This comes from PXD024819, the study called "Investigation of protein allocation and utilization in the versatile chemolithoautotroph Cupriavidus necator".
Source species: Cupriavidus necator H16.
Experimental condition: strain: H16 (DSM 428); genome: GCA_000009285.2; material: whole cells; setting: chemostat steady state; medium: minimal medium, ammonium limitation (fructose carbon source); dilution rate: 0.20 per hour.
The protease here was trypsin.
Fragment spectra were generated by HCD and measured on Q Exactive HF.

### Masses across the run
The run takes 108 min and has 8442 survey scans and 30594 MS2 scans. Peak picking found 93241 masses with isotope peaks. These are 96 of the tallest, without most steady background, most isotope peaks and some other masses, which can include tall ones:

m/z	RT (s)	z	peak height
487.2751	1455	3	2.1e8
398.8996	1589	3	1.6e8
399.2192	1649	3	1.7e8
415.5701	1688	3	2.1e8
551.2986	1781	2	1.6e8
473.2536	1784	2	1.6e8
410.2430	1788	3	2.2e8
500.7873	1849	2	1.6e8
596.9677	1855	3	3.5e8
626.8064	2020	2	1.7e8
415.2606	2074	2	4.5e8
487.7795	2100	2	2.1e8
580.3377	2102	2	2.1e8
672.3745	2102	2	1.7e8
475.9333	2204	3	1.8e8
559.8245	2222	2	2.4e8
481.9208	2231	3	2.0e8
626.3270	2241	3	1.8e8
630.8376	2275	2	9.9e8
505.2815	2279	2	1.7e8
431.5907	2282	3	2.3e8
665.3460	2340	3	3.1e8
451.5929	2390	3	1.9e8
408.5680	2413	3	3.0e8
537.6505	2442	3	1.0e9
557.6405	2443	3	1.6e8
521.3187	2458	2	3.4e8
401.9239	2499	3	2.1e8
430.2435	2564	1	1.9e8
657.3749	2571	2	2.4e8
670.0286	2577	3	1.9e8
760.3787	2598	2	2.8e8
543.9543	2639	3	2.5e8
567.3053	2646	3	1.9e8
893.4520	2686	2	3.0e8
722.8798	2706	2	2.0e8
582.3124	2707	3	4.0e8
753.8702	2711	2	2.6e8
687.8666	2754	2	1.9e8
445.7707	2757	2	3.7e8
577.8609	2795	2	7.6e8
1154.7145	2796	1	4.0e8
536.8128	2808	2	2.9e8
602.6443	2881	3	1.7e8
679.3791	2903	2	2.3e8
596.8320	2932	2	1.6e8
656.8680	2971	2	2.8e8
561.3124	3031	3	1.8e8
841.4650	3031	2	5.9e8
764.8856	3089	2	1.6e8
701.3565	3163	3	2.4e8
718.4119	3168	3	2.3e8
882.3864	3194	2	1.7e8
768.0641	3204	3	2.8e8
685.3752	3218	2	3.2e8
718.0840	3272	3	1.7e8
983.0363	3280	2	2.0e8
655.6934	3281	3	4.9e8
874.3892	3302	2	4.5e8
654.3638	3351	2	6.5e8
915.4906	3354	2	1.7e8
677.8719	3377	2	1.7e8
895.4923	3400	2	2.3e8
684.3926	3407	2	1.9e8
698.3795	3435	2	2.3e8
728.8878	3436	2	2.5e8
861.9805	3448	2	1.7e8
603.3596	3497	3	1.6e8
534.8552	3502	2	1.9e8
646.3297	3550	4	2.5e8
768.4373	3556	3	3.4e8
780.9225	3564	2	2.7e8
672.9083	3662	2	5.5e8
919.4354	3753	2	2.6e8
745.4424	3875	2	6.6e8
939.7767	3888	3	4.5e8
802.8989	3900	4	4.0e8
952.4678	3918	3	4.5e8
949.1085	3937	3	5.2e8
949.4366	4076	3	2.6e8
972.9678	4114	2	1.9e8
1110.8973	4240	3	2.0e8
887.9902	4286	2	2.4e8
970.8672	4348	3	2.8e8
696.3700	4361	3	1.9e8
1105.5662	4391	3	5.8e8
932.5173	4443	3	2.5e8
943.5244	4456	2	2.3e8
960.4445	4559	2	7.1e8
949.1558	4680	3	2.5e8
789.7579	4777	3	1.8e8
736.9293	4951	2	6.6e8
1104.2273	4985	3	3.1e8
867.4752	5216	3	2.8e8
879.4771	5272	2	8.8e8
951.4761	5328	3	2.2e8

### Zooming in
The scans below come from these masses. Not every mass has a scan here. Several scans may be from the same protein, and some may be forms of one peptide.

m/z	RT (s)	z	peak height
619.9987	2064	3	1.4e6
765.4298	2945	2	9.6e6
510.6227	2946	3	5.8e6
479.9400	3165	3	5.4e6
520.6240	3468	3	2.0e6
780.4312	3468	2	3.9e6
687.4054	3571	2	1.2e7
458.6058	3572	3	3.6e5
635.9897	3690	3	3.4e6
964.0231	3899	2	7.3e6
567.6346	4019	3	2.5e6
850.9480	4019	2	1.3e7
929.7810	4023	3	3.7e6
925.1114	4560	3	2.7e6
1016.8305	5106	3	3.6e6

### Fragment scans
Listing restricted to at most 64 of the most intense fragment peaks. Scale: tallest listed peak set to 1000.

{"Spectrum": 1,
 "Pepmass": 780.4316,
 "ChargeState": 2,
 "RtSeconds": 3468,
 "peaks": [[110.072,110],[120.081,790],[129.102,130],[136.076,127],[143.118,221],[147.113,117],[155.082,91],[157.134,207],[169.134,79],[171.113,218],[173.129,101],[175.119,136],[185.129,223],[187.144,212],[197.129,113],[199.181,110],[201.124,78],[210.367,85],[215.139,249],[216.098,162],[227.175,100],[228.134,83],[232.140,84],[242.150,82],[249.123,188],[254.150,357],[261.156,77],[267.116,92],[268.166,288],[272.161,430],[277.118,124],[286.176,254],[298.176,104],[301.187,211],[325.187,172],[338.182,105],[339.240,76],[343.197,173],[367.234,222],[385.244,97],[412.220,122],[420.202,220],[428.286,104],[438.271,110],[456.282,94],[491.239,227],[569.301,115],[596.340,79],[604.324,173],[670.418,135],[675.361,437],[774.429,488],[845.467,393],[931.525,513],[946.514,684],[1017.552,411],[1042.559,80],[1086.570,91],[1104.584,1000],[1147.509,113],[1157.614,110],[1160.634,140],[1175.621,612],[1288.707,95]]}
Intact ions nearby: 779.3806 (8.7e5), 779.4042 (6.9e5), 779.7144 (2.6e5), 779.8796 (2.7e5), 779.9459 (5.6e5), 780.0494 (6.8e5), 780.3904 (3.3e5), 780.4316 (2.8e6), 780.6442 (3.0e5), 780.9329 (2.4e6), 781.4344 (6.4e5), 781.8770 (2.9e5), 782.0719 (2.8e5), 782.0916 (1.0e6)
ID: GITLASATAVALAGMGR, probability 99%
Source protein: Orotate phosphoribosyltransferase (pyrE, Q0KF45)
Annotation: 143.12 is a(2); 157.13 is internal-LA-CO; 171.11 is b(2); 175.12 is y(1); 185.13 is internal-LA; 187.14 is internal-IT-CO; 197.13 is internal-IT-H2O; 215.14 is internal-IT; 232.14 is y(2); 242.15 is internal-AVA; 254.15 is b(3)-H2O; 268.17 is internal-TLA-H2O; 272.16 is b(3); 286.18 is internal-TLA; 343.20 is internal-LASA; 367.23 is b(4)-H2O; 385.24 is b(4); 420.20 is y(4); 428.29 is a(5); 438.27 is b(5)-H2O; 456.28 is b(5); 491.24 is y(5); 596.34 is b(7)-H2O; 604.32 is y(6); 675.36 is y(7); 774.43 is y(8); 845.47 is y(9); 946.51 is y(10); 1017.55 is y(11); 1086.57 is y(12)-H2O; 1104.58 is y(12); 1157.61 is y(13)-H2O; 1175.62 is y(13); 1288.71 is y(14)

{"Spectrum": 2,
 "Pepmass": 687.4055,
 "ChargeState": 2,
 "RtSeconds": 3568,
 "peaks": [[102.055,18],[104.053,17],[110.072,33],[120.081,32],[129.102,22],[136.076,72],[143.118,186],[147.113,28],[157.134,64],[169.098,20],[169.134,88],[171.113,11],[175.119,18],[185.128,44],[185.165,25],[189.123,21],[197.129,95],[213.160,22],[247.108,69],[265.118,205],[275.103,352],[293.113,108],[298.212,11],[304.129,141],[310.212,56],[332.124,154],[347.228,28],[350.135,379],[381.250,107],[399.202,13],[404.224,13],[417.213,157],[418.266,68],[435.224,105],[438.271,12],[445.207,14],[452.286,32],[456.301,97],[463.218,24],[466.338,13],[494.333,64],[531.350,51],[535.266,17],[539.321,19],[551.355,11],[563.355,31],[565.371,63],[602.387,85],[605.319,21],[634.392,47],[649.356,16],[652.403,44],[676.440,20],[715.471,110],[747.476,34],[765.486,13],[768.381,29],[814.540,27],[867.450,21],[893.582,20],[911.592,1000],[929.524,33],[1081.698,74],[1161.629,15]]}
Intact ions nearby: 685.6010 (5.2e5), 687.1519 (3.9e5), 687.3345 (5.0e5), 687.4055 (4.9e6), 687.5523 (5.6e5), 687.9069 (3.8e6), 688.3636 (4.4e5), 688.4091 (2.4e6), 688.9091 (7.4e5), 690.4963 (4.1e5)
ID: EYGIPVIAIASLK, probability 99%
Source protein: Orotate phosphoribosyltransferase (pyrE, Q0KF45)
Annotation: 102.06 is a(1); 129.10 is y(1)-H2O; 136.08 is immonium Y; 143.12 is internal-GI-CO; 147.11 is y(1); 157.13 is internal-IA-CO; 169.13 is internal-PV-CO; 171.11 is internal-GI; 185.13 is internal-IA; 185.17 is internal-VI-CO; 197.13 is internal-PV; 213.16 is internal-VI; 265.12 is a(2); 275.10 is b(2)-H2O; 293.11 is b(2); 298.21 is internal-IAI; 310.21 is internal-IPV; 332.12 is b(3)-H2O; 347.23 is y(3); 350.14 is b(3); 381.25 is internal-PVIA; 418.27 is y(4); 435.22 is a(4); 445.21 is b(4)-H2O; 456.30 is y(9)++; 463.22 is b(4); 494.33 is internal-PVIAI; 531.35 is y(5); 565.37 is internal-PVIAIA; 602.39 is y(6); 715.47 is y(7); 814.54 is y(8); 893.58 is y(9)-H2O; 911.59 is y(9); 1081.70 is y(11)

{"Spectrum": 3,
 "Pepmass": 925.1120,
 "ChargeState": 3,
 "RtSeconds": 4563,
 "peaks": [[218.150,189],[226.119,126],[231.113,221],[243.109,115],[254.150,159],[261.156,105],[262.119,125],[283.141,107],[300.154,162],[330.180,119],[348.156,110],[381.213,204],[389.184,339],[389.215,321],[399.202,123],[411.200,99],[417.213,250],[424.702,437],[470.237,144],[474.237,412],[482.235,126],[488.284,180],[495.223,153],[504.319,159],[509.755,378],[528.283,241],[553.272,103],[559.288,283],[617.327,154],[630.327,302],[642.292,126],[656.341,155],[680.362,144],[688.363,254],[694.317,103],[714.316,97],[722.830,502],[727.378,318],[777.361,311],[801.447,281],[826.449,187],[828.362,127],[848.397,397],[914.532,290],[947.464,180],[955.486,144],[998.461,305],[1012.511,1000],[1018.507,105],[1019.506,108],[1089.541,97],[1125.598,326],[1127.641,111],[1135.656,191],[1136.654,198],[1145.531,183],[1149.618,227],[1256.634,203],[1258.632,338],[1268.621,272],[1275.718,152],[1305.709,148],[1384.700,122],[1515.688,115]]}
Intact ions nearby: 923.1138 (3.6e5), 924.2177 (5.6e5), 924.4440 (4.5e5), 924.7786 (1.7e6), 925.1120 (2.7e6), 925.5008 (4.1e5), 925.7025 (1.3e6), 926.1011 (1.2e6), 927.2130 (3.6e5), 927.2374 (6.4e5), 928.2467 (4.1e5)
ID: SPYFFN(+0.98)AGLFNQGAMLGEVAQFYAK selected as M+2, probability 90%
Source protein: Orotate phosphoribosyltransferase (pyrE, Q0KF45)
Annotation: 218.15 is y(2); 300.15 is internal-LGE; 348.16 is b(3); 381.21 is y(3); 495.22 is b(4); 528.28 is y(4); 642.29 is b(5); 656.34 is y(5); 727.38 is y(6); 826.45 is y(7); 828.36 is b(7); 955.49 is y(8); 998.46 is b(9); 1012.51 is y(9); 1125.60 is y(10); 1145.53 is b(10); 1256.63 is y(11); 1384.70 is y(13); 1515.69 is b(14)

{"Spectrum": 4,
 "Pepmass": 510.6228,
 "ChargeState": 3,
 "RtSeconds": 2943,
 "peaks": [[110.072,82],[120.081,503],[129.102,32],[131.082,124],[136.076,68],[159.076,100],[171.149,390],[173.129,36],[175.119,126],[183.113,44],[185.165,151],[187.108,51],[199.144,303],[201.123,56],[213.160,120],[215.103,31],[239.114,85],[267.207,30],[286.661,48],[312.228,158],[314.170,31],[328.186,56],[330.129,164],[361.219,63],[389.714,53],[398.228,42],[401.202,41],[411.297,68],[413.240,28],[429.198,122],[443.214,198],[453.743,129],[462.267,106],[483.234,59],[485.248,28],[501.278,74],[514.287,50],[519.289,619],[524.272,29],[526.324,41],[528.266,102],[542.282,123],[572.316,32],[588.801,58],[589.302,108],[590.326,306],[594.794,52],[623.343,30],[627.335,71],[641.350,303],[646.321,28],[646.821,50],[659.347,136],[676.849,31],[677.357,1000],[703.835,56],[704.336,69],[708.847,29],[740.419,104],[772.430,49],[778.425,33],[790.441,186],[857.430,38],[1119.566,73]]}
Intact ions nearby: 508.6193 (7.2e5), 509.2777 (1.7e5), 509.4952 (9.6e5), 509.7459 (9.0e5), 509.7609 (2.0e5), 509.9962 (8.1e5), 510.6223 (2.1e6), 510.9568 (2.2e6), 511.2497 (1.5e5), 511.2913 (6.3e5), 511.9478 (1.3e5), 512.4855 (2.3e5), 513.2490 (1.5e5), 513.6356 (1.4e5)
ID: VVIVDDVISAGTSVR, probability 99%
Source protein: Orotate phosphoribosyltransferase (pyrE, Q0KF45)
Annotation: 131.08 is internal-SA-CO; 159.08 is internal-SA; 171.15 is a(2); 173.13 is internal-IS-CO; 175.12 is y(1); 183.11 is internal-IS-H2O; 185.17 is internal-VI-CO; 187.11 is internal-SV; 199.14 is b(2); 201.12 is internal-IS; 213.16 is internal-VI; 215.10 is internal-VD; 286.66 is y(6)-H2O++; 312.23 is b(3); 328.19 is internal-IVD; 330.13 is internal-VDD; 361.22 is y(3); 411.30 is b(4); 429.20 is internal-VDDV; 443.21 is internal-IVDD; 462.27 is y(4); 501.28 is y(5)-H2O; 519.29 is y(5); 526.32 is b(5); 572.32 is y(6)-H2O; 590.33 is y(6); 623.34 is b(6)-H2O; 641.35 is b(6); 659.35 is y(7)-H2O; 677.36 is y(7); 740.42 is b(7); 772.43 is y(8)-H2O; 790.44 is y(8); 1119.57 is y(11)

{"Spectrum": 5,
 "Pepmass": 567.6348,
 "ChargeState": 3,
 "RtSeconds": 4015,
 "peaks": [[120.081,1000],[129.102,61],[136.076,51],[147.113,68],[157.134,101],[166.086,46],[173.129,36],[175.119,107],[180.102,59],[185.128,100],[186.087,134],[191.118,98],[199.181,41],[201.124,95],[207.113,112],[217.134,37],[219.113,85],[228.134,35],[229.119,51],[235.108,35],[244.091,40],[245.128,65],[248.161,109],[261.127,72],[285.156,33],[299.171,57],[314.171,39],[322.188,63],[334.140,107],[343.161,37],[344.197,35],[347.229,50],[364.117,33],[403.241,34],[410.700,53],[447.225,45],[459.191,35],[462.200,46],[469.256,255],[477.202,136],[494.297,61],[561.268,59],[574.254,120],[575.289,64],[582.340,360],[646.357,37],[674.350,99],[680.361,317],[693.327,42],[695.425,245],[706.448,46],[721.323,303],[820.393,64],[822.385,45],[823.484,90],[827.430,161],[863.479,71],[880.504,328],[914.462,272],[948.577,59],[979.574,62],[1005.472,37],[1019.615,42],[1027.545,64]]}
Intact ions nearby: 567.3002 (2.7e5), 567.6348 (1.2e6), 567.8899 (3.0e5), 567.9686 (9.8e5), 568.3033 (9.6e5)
ID: FALDAGVLSFGEFVTK, probability 99%
Source protein: Orotate phosphoribosyltransferase (pyrE, Q0KF45)
Annotation: 120.08 is immonium F; 129.10 is y(1)-H2O; 147.11 is y(1); 191.12 is a(2); 219.11 is b(2); 228.13 is internal-AGV; 244.09 is internal-DAG; 248.16 is y(2); 334.14 is internal-FGE; 343.16 is internal-DAGV; 347.23 is y(3); 447.23 is b(4); 494.30 is y(4); 646.36 is a(7); 674.35 is b(7); 680.36 is y(6); 827.43 is y(7); 914.46 is y(8); 1027.55 is y(9)
Probably mixed in: IM(+15.99)TDPFVGQLIFFR (3+), giving 175.12 is y(1); 261.13 is b(2); 322.19 is y(2); 469.26 is y(3); 477.20 is b(4); 574.25 is b(5); 582.34 is y(4); 695.43 is y(5); 721.32 is b(6); 820.39 is b(7); 823.48 is y(6); 880.50 is y(7); 979.57 is y(8); 1005.47 is b(9)

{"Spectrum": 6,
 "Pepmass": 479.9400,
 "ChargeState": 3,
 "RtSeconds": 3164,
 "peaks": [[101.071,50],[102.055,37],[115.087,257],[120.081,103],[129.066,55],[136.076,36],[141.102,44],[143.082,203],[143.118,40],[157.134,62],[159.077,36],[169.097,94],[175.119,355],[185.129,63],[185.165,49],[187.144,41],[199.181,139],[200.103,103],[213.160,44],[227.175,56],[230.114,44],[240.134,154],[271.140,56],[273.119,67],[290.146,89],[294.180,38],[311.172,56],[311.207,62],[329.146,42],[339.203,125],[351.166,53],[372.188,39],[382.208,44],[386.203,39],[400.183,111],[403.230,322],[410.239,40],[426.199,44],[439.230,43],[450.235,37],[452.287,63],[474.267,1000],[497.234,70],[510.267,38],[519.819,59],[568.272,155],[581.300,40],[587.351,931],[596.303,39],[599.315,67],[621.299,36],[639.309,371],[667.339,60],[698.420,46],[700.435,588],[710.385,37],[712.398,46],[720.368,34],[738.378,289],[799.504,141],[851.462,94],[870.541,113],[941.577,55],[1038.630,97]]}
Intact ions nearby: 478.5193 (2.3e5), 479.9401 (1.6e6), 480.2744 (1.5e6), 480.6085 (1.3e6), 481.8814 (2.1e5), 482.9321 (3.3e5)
ID: AAGAEPAAVLIALDR, probability 99%
Source protein: Orotate phosphoribosyltransferase (pyrE, Q0KF45)
Annotation: 101.07 is internal-AG-CO; 102.06 is immonium E; 115.09 is a(2); 129.07 is internal-AG; 141.10 is internal-PA-CO; 143.08 is b(2); 157.13 is internal-IA-CO; 169.10 is internal-PA; 175.12 is y(1); 185.13 is internal-IA; 185.17 is internal-VL-CO; 199.18 is internal-LI-CO; 200.10 is b(3); 213.16 is internal-VL; 227.18 is internal-LI; 240.13 is internal-PAA; 271.14 is b(4); 273.12 is y(2)-NH3; 290.15 is y(2); 294.18 is y(5)++; 329.15 is internal-AGAE; 339.20 is internal-PAAV; 372.19 is a(5); 386.20 is y(3)-NH3; 400.18 is b(5); 403.23 is y(3); 452.29 is internal-PAAVL; 474.27 is y(4); 497.23 is b(6); 519.82 is y(10)++; 568.27 is b(7); 587.35 is y(5); 621.30 is b(8)-H2O; 639.31 is b(8); 700.44 is y(6); 710.39 is a(9); 720.37 is b(9)-H2O; 738.38 is b(9); 799.50 is y(7); 851.46 is b(10); 870.54 is y(8); 941.58 is y(9); 1038.63 is y(10)

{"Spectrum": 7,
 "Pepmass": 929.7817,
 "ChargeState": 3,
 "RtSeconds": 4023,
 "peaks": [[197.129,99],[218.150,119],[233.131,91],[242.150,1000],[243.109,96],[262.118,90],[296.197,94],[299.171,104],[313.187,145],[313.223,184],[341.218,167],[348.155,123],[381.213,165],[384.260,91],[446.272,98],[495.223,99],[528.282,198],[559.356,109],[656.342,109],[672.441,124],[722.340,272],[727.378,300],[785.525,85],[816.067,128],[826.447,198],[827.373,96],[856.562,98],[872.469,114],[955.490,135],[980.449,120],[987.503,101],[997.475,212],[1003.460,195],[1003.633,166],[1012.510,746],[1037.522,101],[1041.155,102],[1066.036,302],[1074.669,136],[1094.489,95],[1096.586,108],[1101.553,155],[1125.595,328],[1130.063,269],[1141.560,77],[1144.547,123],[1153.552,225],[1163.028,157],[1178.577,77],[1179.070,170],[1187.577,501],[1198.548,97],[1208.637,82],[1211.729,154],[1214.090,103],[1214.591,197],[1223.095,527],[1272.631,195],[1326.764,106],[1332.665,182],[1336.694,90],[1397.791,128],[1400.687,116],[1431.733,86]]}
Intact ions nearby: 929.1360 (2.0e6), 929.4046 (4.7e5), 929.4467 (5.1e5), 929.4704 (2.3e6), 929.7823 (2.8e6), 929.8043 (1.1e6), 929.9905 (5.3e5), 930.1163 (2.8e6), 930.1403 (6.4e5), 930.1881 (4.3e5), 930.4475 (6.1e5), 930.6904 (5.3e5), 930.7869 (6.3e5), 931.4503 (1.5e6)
ID: SPYFFNAGLFNQGAM(+15.99)LGEVAQFYAK selected as M+1, probability 99%
Source protein: Orotate phosphoribosyltransferase (pyrE, Q0KF45)
Annotation: 218.15 is y(2); 242.15 is internal-AGL; 243.11 is internal-NAG; 299.17 is internal-VAQ; 348.16 is b(3); 381.21 is y(3); 495.22 is b(4); 528.28 is y(4); 656.34 is y(5); 727.38 is y(6); 826.45 is y(7); 827.37 is b(7); 955.49 is y(8); 980.45 is b(9)-NH3; 997.48 is b(9); 1012.51 is y(9); 1125.60 is y(10); 1144.55 is b(10); 1208.64 is y(11)-CH4SO; 1272.63 is y(11); 1336.69 is y(13)-CH4SO; 1400.69 is y(13)

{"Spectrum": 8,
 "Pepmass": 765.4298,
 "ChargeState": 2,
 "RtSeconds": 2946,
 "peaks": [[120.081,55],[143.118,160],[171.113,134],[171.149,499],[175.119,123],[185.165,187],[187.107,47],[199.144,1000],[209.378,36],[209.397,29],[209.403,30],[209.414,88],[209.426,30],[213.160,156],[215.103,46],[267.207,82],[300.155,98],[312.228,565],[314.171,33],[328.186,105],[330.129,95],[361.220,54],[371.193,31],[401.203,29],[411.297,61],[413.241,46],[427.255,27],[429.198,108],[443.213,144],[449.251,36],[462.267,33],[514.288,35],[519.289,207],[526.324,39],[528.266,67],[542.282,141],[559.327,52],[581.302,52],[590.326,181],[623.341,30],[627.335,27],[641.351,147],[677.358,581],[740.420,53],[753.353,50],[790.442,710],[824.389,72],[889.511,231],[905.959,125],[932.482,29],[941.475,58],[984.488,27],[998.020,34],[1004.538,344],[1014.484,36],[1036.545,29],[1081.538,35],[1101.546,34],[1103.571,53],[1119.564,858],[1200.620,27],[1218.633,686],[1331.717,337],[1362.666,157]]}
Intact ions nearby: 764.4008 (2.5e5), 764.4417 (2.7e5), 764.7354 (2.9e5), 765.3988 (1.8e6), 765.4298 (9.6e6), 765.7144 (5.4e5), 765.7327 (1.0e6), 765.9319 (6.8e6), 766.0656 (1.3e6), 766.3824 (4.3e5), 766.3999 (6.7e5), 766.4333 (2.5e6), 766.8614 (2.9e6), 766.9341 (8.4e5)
Same neutral mass as scan 4, at another charge and at about the same time. Shared peaks include scan 4's y(1), y(3), y(4), y(5), y(6), y(7), y(8) and y(11).
ID: VVIVDDVISAGTSVR, probability 99%
Source protein: Orotate phosphoribosyltransferase (pyrE, Q0KF45)
Annotation: 171.15 is a(2); 175.12 is y(1); 185.17 is internal-VI-CO; 187.11 is internal-SV; 199.14 is b(2); 213.16 is internal-VI; 215.10 is internal-VD; 312.23 is b(3); 328.19 is internal-IVD; 330.13 is internal-VDD; 361.22 is y(3); 411.30 is b(4); 427.26 is internal-VIVD; 429.20 is internal-VDDV; 443.21 is internal-IVDD; 462.27 is y(4); 519.29 is y(5); 526.32 is b(5); 590.33 is y(6); 623.34 is b(6)-H2O; 641.35 is b(6); 677.36 is y(7); 740.42 is b(7); 790.44 is y(8); 889.51 is y(9); 1004.54 is y(10); 1101.55 is y(11)-H2O; 1119.56 is y(11); 1200.62 is y(12)-H2O; 1218.63 is y(12); 1331.72 is y(13)
Probably mixed in: GLELAPITHPNDLVAGDTASFR (3+), giving 171.11 is b(2); 300.16 is b(3); 413.24 is b(4); 581.30 is y(5); 753.35 is y(7); 824.39 is y(8); 1036.55 is y(10); 1362.67 is y(13)

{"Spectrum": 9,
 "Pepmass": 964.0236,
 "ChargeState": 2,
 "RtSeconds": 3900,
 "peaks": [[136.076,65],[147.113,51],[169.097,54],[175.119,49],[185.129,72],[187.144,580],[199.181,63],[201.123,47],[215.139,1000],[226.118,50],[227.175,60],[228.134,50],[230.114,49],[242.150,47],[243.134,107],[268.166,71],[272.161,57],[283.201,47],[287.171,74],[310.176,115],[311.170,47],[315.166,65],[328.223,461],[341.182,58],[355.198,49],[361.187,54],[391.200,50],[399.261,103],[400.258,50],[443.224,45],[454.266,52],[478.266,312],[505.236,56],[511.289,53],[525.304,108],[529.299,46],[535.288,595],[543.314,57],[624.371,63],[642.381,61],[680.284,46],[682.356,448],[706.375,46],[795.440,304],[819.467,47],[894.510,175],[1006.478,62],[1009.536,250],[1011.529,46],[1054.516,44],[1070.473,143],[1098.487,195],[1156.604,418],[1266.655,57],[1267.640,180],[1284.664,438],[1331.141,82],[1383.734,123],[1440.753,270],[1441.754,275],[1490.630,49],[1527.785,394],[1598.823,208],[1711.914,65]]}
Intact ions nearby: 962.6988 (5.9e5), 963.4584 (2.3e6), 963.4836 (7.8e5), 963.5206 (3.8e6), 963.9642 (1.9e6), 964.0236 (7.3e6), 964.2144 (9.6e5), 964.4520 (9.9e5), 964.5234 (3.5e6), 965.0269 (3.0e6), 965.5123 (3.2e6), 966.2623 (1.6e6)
ID: TLLASGVQFDVLFGPAYK selected as M+1, probability 99%
Source protein: Orotate phosphoribosyltransferase (pyrE, Q0KF45)
Annotation: 136.08 is immonium Y; 147.11 is y(1); 169.10 is internal-PA; 185.13 is internal-LA; 187.14 is a(2); 199.18 is internal-LL-CO; 215.14 is b(2); 226.12 is internal-GPA; 227.18 is internal-LL; 228.13 is internal-VQ; 272.16 is internal-LAS; 310.18 is y(2); 315.17 is internal-ASGV; 328.22 is b(3); 399.26 is b(4); 478.27 is y(4); 525.30 is b(6)-H2O; 535.29 is y(5); 543.31 is b(6); 624.37 is b(7)-H2O; 642.38 is b(7); 682.36 is y(6); 795.44 is y(7); 894.51 is y(8); 1009.54 is y(9); 1156.60 is y(10); 1266.66 is y(11)-H2O; 1267.64 is y(11)-NH3; 1284.66 is y(11); 1383.73 is y(12); 1440.75 is y(13); 1441.75 is y(13) isotope; 1527.79 is y(14); 1598.82 is y(15); 1711.91 is y(16)

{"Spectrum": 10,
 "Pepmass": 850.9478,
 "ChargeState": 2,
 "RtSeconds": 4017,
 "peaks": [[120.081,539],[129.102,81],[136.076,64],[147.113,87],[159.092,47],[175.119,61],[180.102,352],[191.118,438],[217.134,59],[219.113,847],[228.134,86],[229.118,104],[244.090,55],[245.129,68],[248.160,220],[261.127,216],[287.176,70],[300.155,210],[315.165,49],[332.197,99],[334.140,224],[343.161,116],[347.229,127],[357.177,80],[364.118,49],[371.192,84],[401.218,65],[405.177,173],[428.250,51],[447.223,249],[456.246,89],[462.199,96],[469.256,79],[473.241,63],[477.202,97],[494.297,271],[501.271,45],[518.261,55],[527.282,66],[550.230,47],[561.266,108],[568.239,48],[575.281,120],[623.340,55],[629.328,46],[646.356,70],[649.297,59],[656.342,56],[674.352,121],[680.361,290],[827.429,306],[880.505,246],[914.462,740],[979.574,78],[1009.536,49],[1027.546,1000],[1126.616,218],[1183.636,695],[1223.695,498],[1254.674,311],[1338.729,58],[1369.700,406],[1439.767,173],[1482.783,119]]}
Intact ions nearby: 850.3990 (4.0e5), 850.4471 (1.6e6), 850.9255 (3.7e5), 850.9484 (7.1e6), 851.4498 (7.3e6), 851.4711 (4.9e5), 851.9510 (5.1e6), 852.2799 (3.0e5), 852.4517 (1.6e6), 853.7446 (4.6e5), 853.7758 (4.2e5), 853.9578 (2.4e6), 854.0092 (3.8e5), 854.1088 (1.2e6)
Same neutral mass as scan 5, in a different charge state and at about the same time. The peaks in common include scan 5's y(1), y(2), y(3), y(4), y(6), y(7), y(8) and y(9).
ID: FALDAGVLSFGEFVTK, probability 99%
Source protein: Orotate phosphoribosyltransferase (pyrE, Q0KF45)
Annotation: 120.08 is immonium F; 129.10 is y(1)-H2O; 147.11 is y(1); 191.12 is a(2); 219.11 is b(2); 228.13 is internal-AGV; 229.12 is internal-LD; 248.16 is y(2); 300.16 is internal-ALD; 332.20 is b(3); 334.14 is internal-FGE; 343.16 is internal-DAGV; 347.23 is y(3); 357.18 is internal-LDAG; 371.19 is internal-ALDA; 447.22 is b(4); 494.30 is y(4); 518.26 is b(5); 575.28 is b(6); 623.34 is y(5); 646.36 is a(7); 656.34 is b(7)-H2O; 674.35 is b(7); 680.36 is y(6); 827.43 is y(7); 914.46 is y(8); 1009.54 is y(9)-H2O; 1027.55 is y(9); 1126.62 is y(10); 1183.64 is y(11); 1254.67 is y(12); 1369.70 is y(13); 1482.78 is y(14)
Probably mixed in: IM(+15.99)TDPFVGQLIFFR (2+), giving 175.12 is y(1); 261.13 is b(2); 469.26 is y(3); 477.20 is b(4); 880.51 is y(7); 979.57 is y(8); 1223.70 is y(10); 1338.73 is y(11); 1439.77 is y(12)

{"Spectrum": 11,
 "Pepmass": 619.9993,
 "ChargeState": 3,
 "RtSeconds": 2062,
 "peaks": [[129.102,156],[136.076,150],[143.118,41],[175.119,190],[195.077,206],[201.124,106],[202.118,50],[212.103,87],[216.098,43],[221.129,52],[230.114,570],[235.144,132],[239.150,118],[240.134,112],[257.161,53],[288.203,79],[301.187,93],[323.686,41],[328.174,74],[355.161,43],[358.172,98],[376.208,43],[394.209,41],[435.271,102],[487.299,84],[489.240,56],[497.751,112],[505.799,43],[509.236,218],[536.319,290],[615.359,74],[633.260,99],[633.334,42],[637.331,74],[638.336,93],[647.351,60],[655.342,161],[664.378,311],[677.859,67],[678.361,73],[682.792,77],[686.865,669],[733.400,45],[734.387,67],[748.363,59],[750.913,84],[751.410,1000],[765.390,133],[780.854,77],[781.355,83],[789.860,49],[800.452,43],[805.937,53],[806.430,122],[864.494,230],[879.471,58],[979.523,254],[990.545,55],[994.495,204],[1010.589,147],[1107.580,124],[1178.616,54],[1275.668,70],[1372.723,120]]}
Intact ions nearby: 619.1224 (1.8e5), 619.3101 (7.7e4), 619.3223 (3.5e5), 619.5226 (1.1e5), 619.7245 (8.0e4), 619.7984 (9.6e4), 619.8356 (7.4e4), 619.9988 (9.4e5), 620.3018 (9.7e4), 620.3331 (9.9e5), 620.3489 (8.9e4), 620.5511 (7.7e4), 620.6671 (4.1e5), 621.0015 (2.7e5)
ID: TQQKPPAGADLSQTFIR, probability 99%
Source protein: Orotate phosphoribosyltransferase (pyrE, Q0KF45)
Annotation: 175.12 is y(1); 201.12 is internal-LS; 202.12 is a(2); 212.10 is b(2)-H2O; 216.10 is internal-SQ; 230.11 is b(2); 257.16 is internal-QK; 288.20 is y(2); 323.69 is y(5)-H2O++; 358.17 is b(3); 376.21 is b(7)++; 394.21 is internal-PPAGA; 435.27 is y(3); 489.24 is b(10)-NH3++; 497.75 is b(10)++; 509.24 is internal-PPAGAD; 536.32 is y(4); 638.34 is y(12)++; 647.35 is y(5)-NH3; 664.38 is y(5); 677.86 is y(13)-H2O++; 678.36 is y(13)-H2O++ isotope; 686.87 is y(13)++; 733.40 is b(7)-H2O; 734.39 is b(7)-NH3; 750.91 is y(14)++; 751.41 is b(7); 805.94 is y(15)-H2O++; 806.43 is y(15)-NH3++; 864.49 is y(7); 879.47 is b(9); 979.52 is y(8); 994.50 is b(10); 1107.58 is b(11); 1178.62 is y(11); 1275.67 is y(12); 1372.72 is y(13)

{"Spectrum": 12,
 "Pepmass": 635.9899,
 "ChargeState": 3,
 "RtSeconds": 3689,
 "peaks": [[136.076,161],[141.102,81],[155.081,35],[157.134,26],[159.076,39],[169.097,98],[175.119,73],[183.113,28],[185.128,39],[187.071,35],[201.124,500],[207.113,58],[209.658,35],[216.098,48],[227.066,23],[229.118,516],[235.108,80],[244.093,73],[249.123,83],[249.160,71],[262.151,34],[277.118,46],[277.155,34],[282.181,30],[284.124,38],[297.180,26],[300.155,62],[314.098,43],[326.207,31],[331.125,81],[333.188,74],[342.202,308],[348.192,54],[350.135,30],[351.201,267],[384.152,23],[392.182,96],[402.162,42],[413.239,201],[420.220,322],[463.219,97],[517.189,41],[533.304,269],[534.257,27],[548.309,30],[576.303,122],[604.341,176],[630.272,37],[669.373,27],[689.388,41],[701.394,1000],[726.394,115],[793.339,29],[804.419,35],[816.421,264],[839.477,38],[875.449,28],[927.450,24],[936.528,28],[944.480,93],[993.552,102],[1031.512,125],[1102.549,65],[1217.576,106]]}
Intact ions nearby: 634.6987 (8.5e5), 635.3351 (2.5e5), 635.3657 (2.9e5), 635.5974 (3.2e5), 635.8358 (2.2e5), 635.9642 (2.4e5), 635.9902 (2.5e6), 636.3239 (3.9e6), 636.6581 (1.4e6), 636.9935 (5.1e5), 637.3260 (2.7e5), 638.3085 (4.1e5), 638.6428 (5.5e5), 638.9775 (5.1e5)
ID: DLLAYLDASQDPALSASR, probability 99%
Source protein: Orotate phosphoribosyltransferase (pyrE, Q0KF45)
Annotation: 136.08 is immonium Y; 141.10 is internal-PA-CO; 157.13 is internal-LA-CO; 159.08 is internal-AS; 169.10 is internal-PA; 175.12 is y(1); 185.13 is internal-LA; 187.07 is internal-DA; 201.12 is a(2); 207.11 is internal-AY-CO; 216.10 is internal-SQ; 229.12 is b(2); 235.11 is internal-AY; 244.09 is internal-QD; 249.16 is internal-YL-CO; 262.15 is y(2); 277.16 is internal-YL; 282.18 is internal-PAL; 284.12 is internal-DPA; 300.16 is internal-LDA; 331.13 is internal-SQD; 333.19 is y(3); 342.20 is b(3); 348.19 is internal-LAY; 351.20 is y(7)++; 392.18 is internal-YLD; 402.16 is internal-DASQ; 413.24 is b(4); 420.22 is y(4); 463.22 is internal-AYLD; 533.30 is y(5); 548.31 is a(5); 576.30 is b(5); 604.34 is y(6); 689.39 is b(6); 701.39 is y(7); 804.42 is b(7); 816.42 is y(8); 875.45 is b(8); 927.45 is y(9)-NH3; 944.48 is y(9); 1031.51 is y(10); 1102.55 is y(11); 1217.58 is y(12)

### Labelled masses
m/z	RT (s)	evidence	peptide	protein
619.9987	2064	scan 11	TQQKPPAGADLSQTFIR	pyrE
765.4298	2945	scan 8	VVIVDDVISAGTSVR	pyrE
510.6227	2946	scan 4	VVIVDDVISAGTSVR	pyrE
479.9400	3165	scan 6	AAGAEPAAVLIALDR	pyrE
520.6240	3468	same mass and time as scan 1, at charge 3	GITLASATAVALAGMGR	pyrE
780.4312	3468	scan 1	GITLASATAVALAGMGR	pyrE
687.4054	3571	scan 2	EYGIPVIAIASLK	pyrE
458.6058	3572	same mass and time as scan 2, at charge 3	EYGIPVIAIASLK	pyrE
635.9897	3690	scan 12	DLLAYLDASQDPALSASR	pyrE
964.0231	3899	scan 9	TLLASGVQFDVLFGPAYK selected as M+1	pyrE
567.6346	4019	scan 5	FALDAGVLSFGEFVTK	pyrE
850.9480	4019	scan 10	FALDAGVLSFGEFVTK	pyrE
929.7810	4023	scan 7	SPYFFNAGLFNQGAM(+15.99)LGEVAQFYAK selected as M+1	pyrE
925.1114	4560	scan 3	SPYFFN(+0.98)AGLFNQGAMLGEVAQFYAK selected as M+2	pyrE
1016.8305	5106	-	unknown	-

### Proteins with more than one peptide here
- Scans 1, 2, 3, 4, 5, 6, 7, 8, 9, 10, 11 and 12: 9 peptides of Orotate phosphoribosyltransferase (pyrE, Q0KF45). These scans cover residues 2-34, 39-98, 127-141, 149-163 and 185-215 of its 227 residues.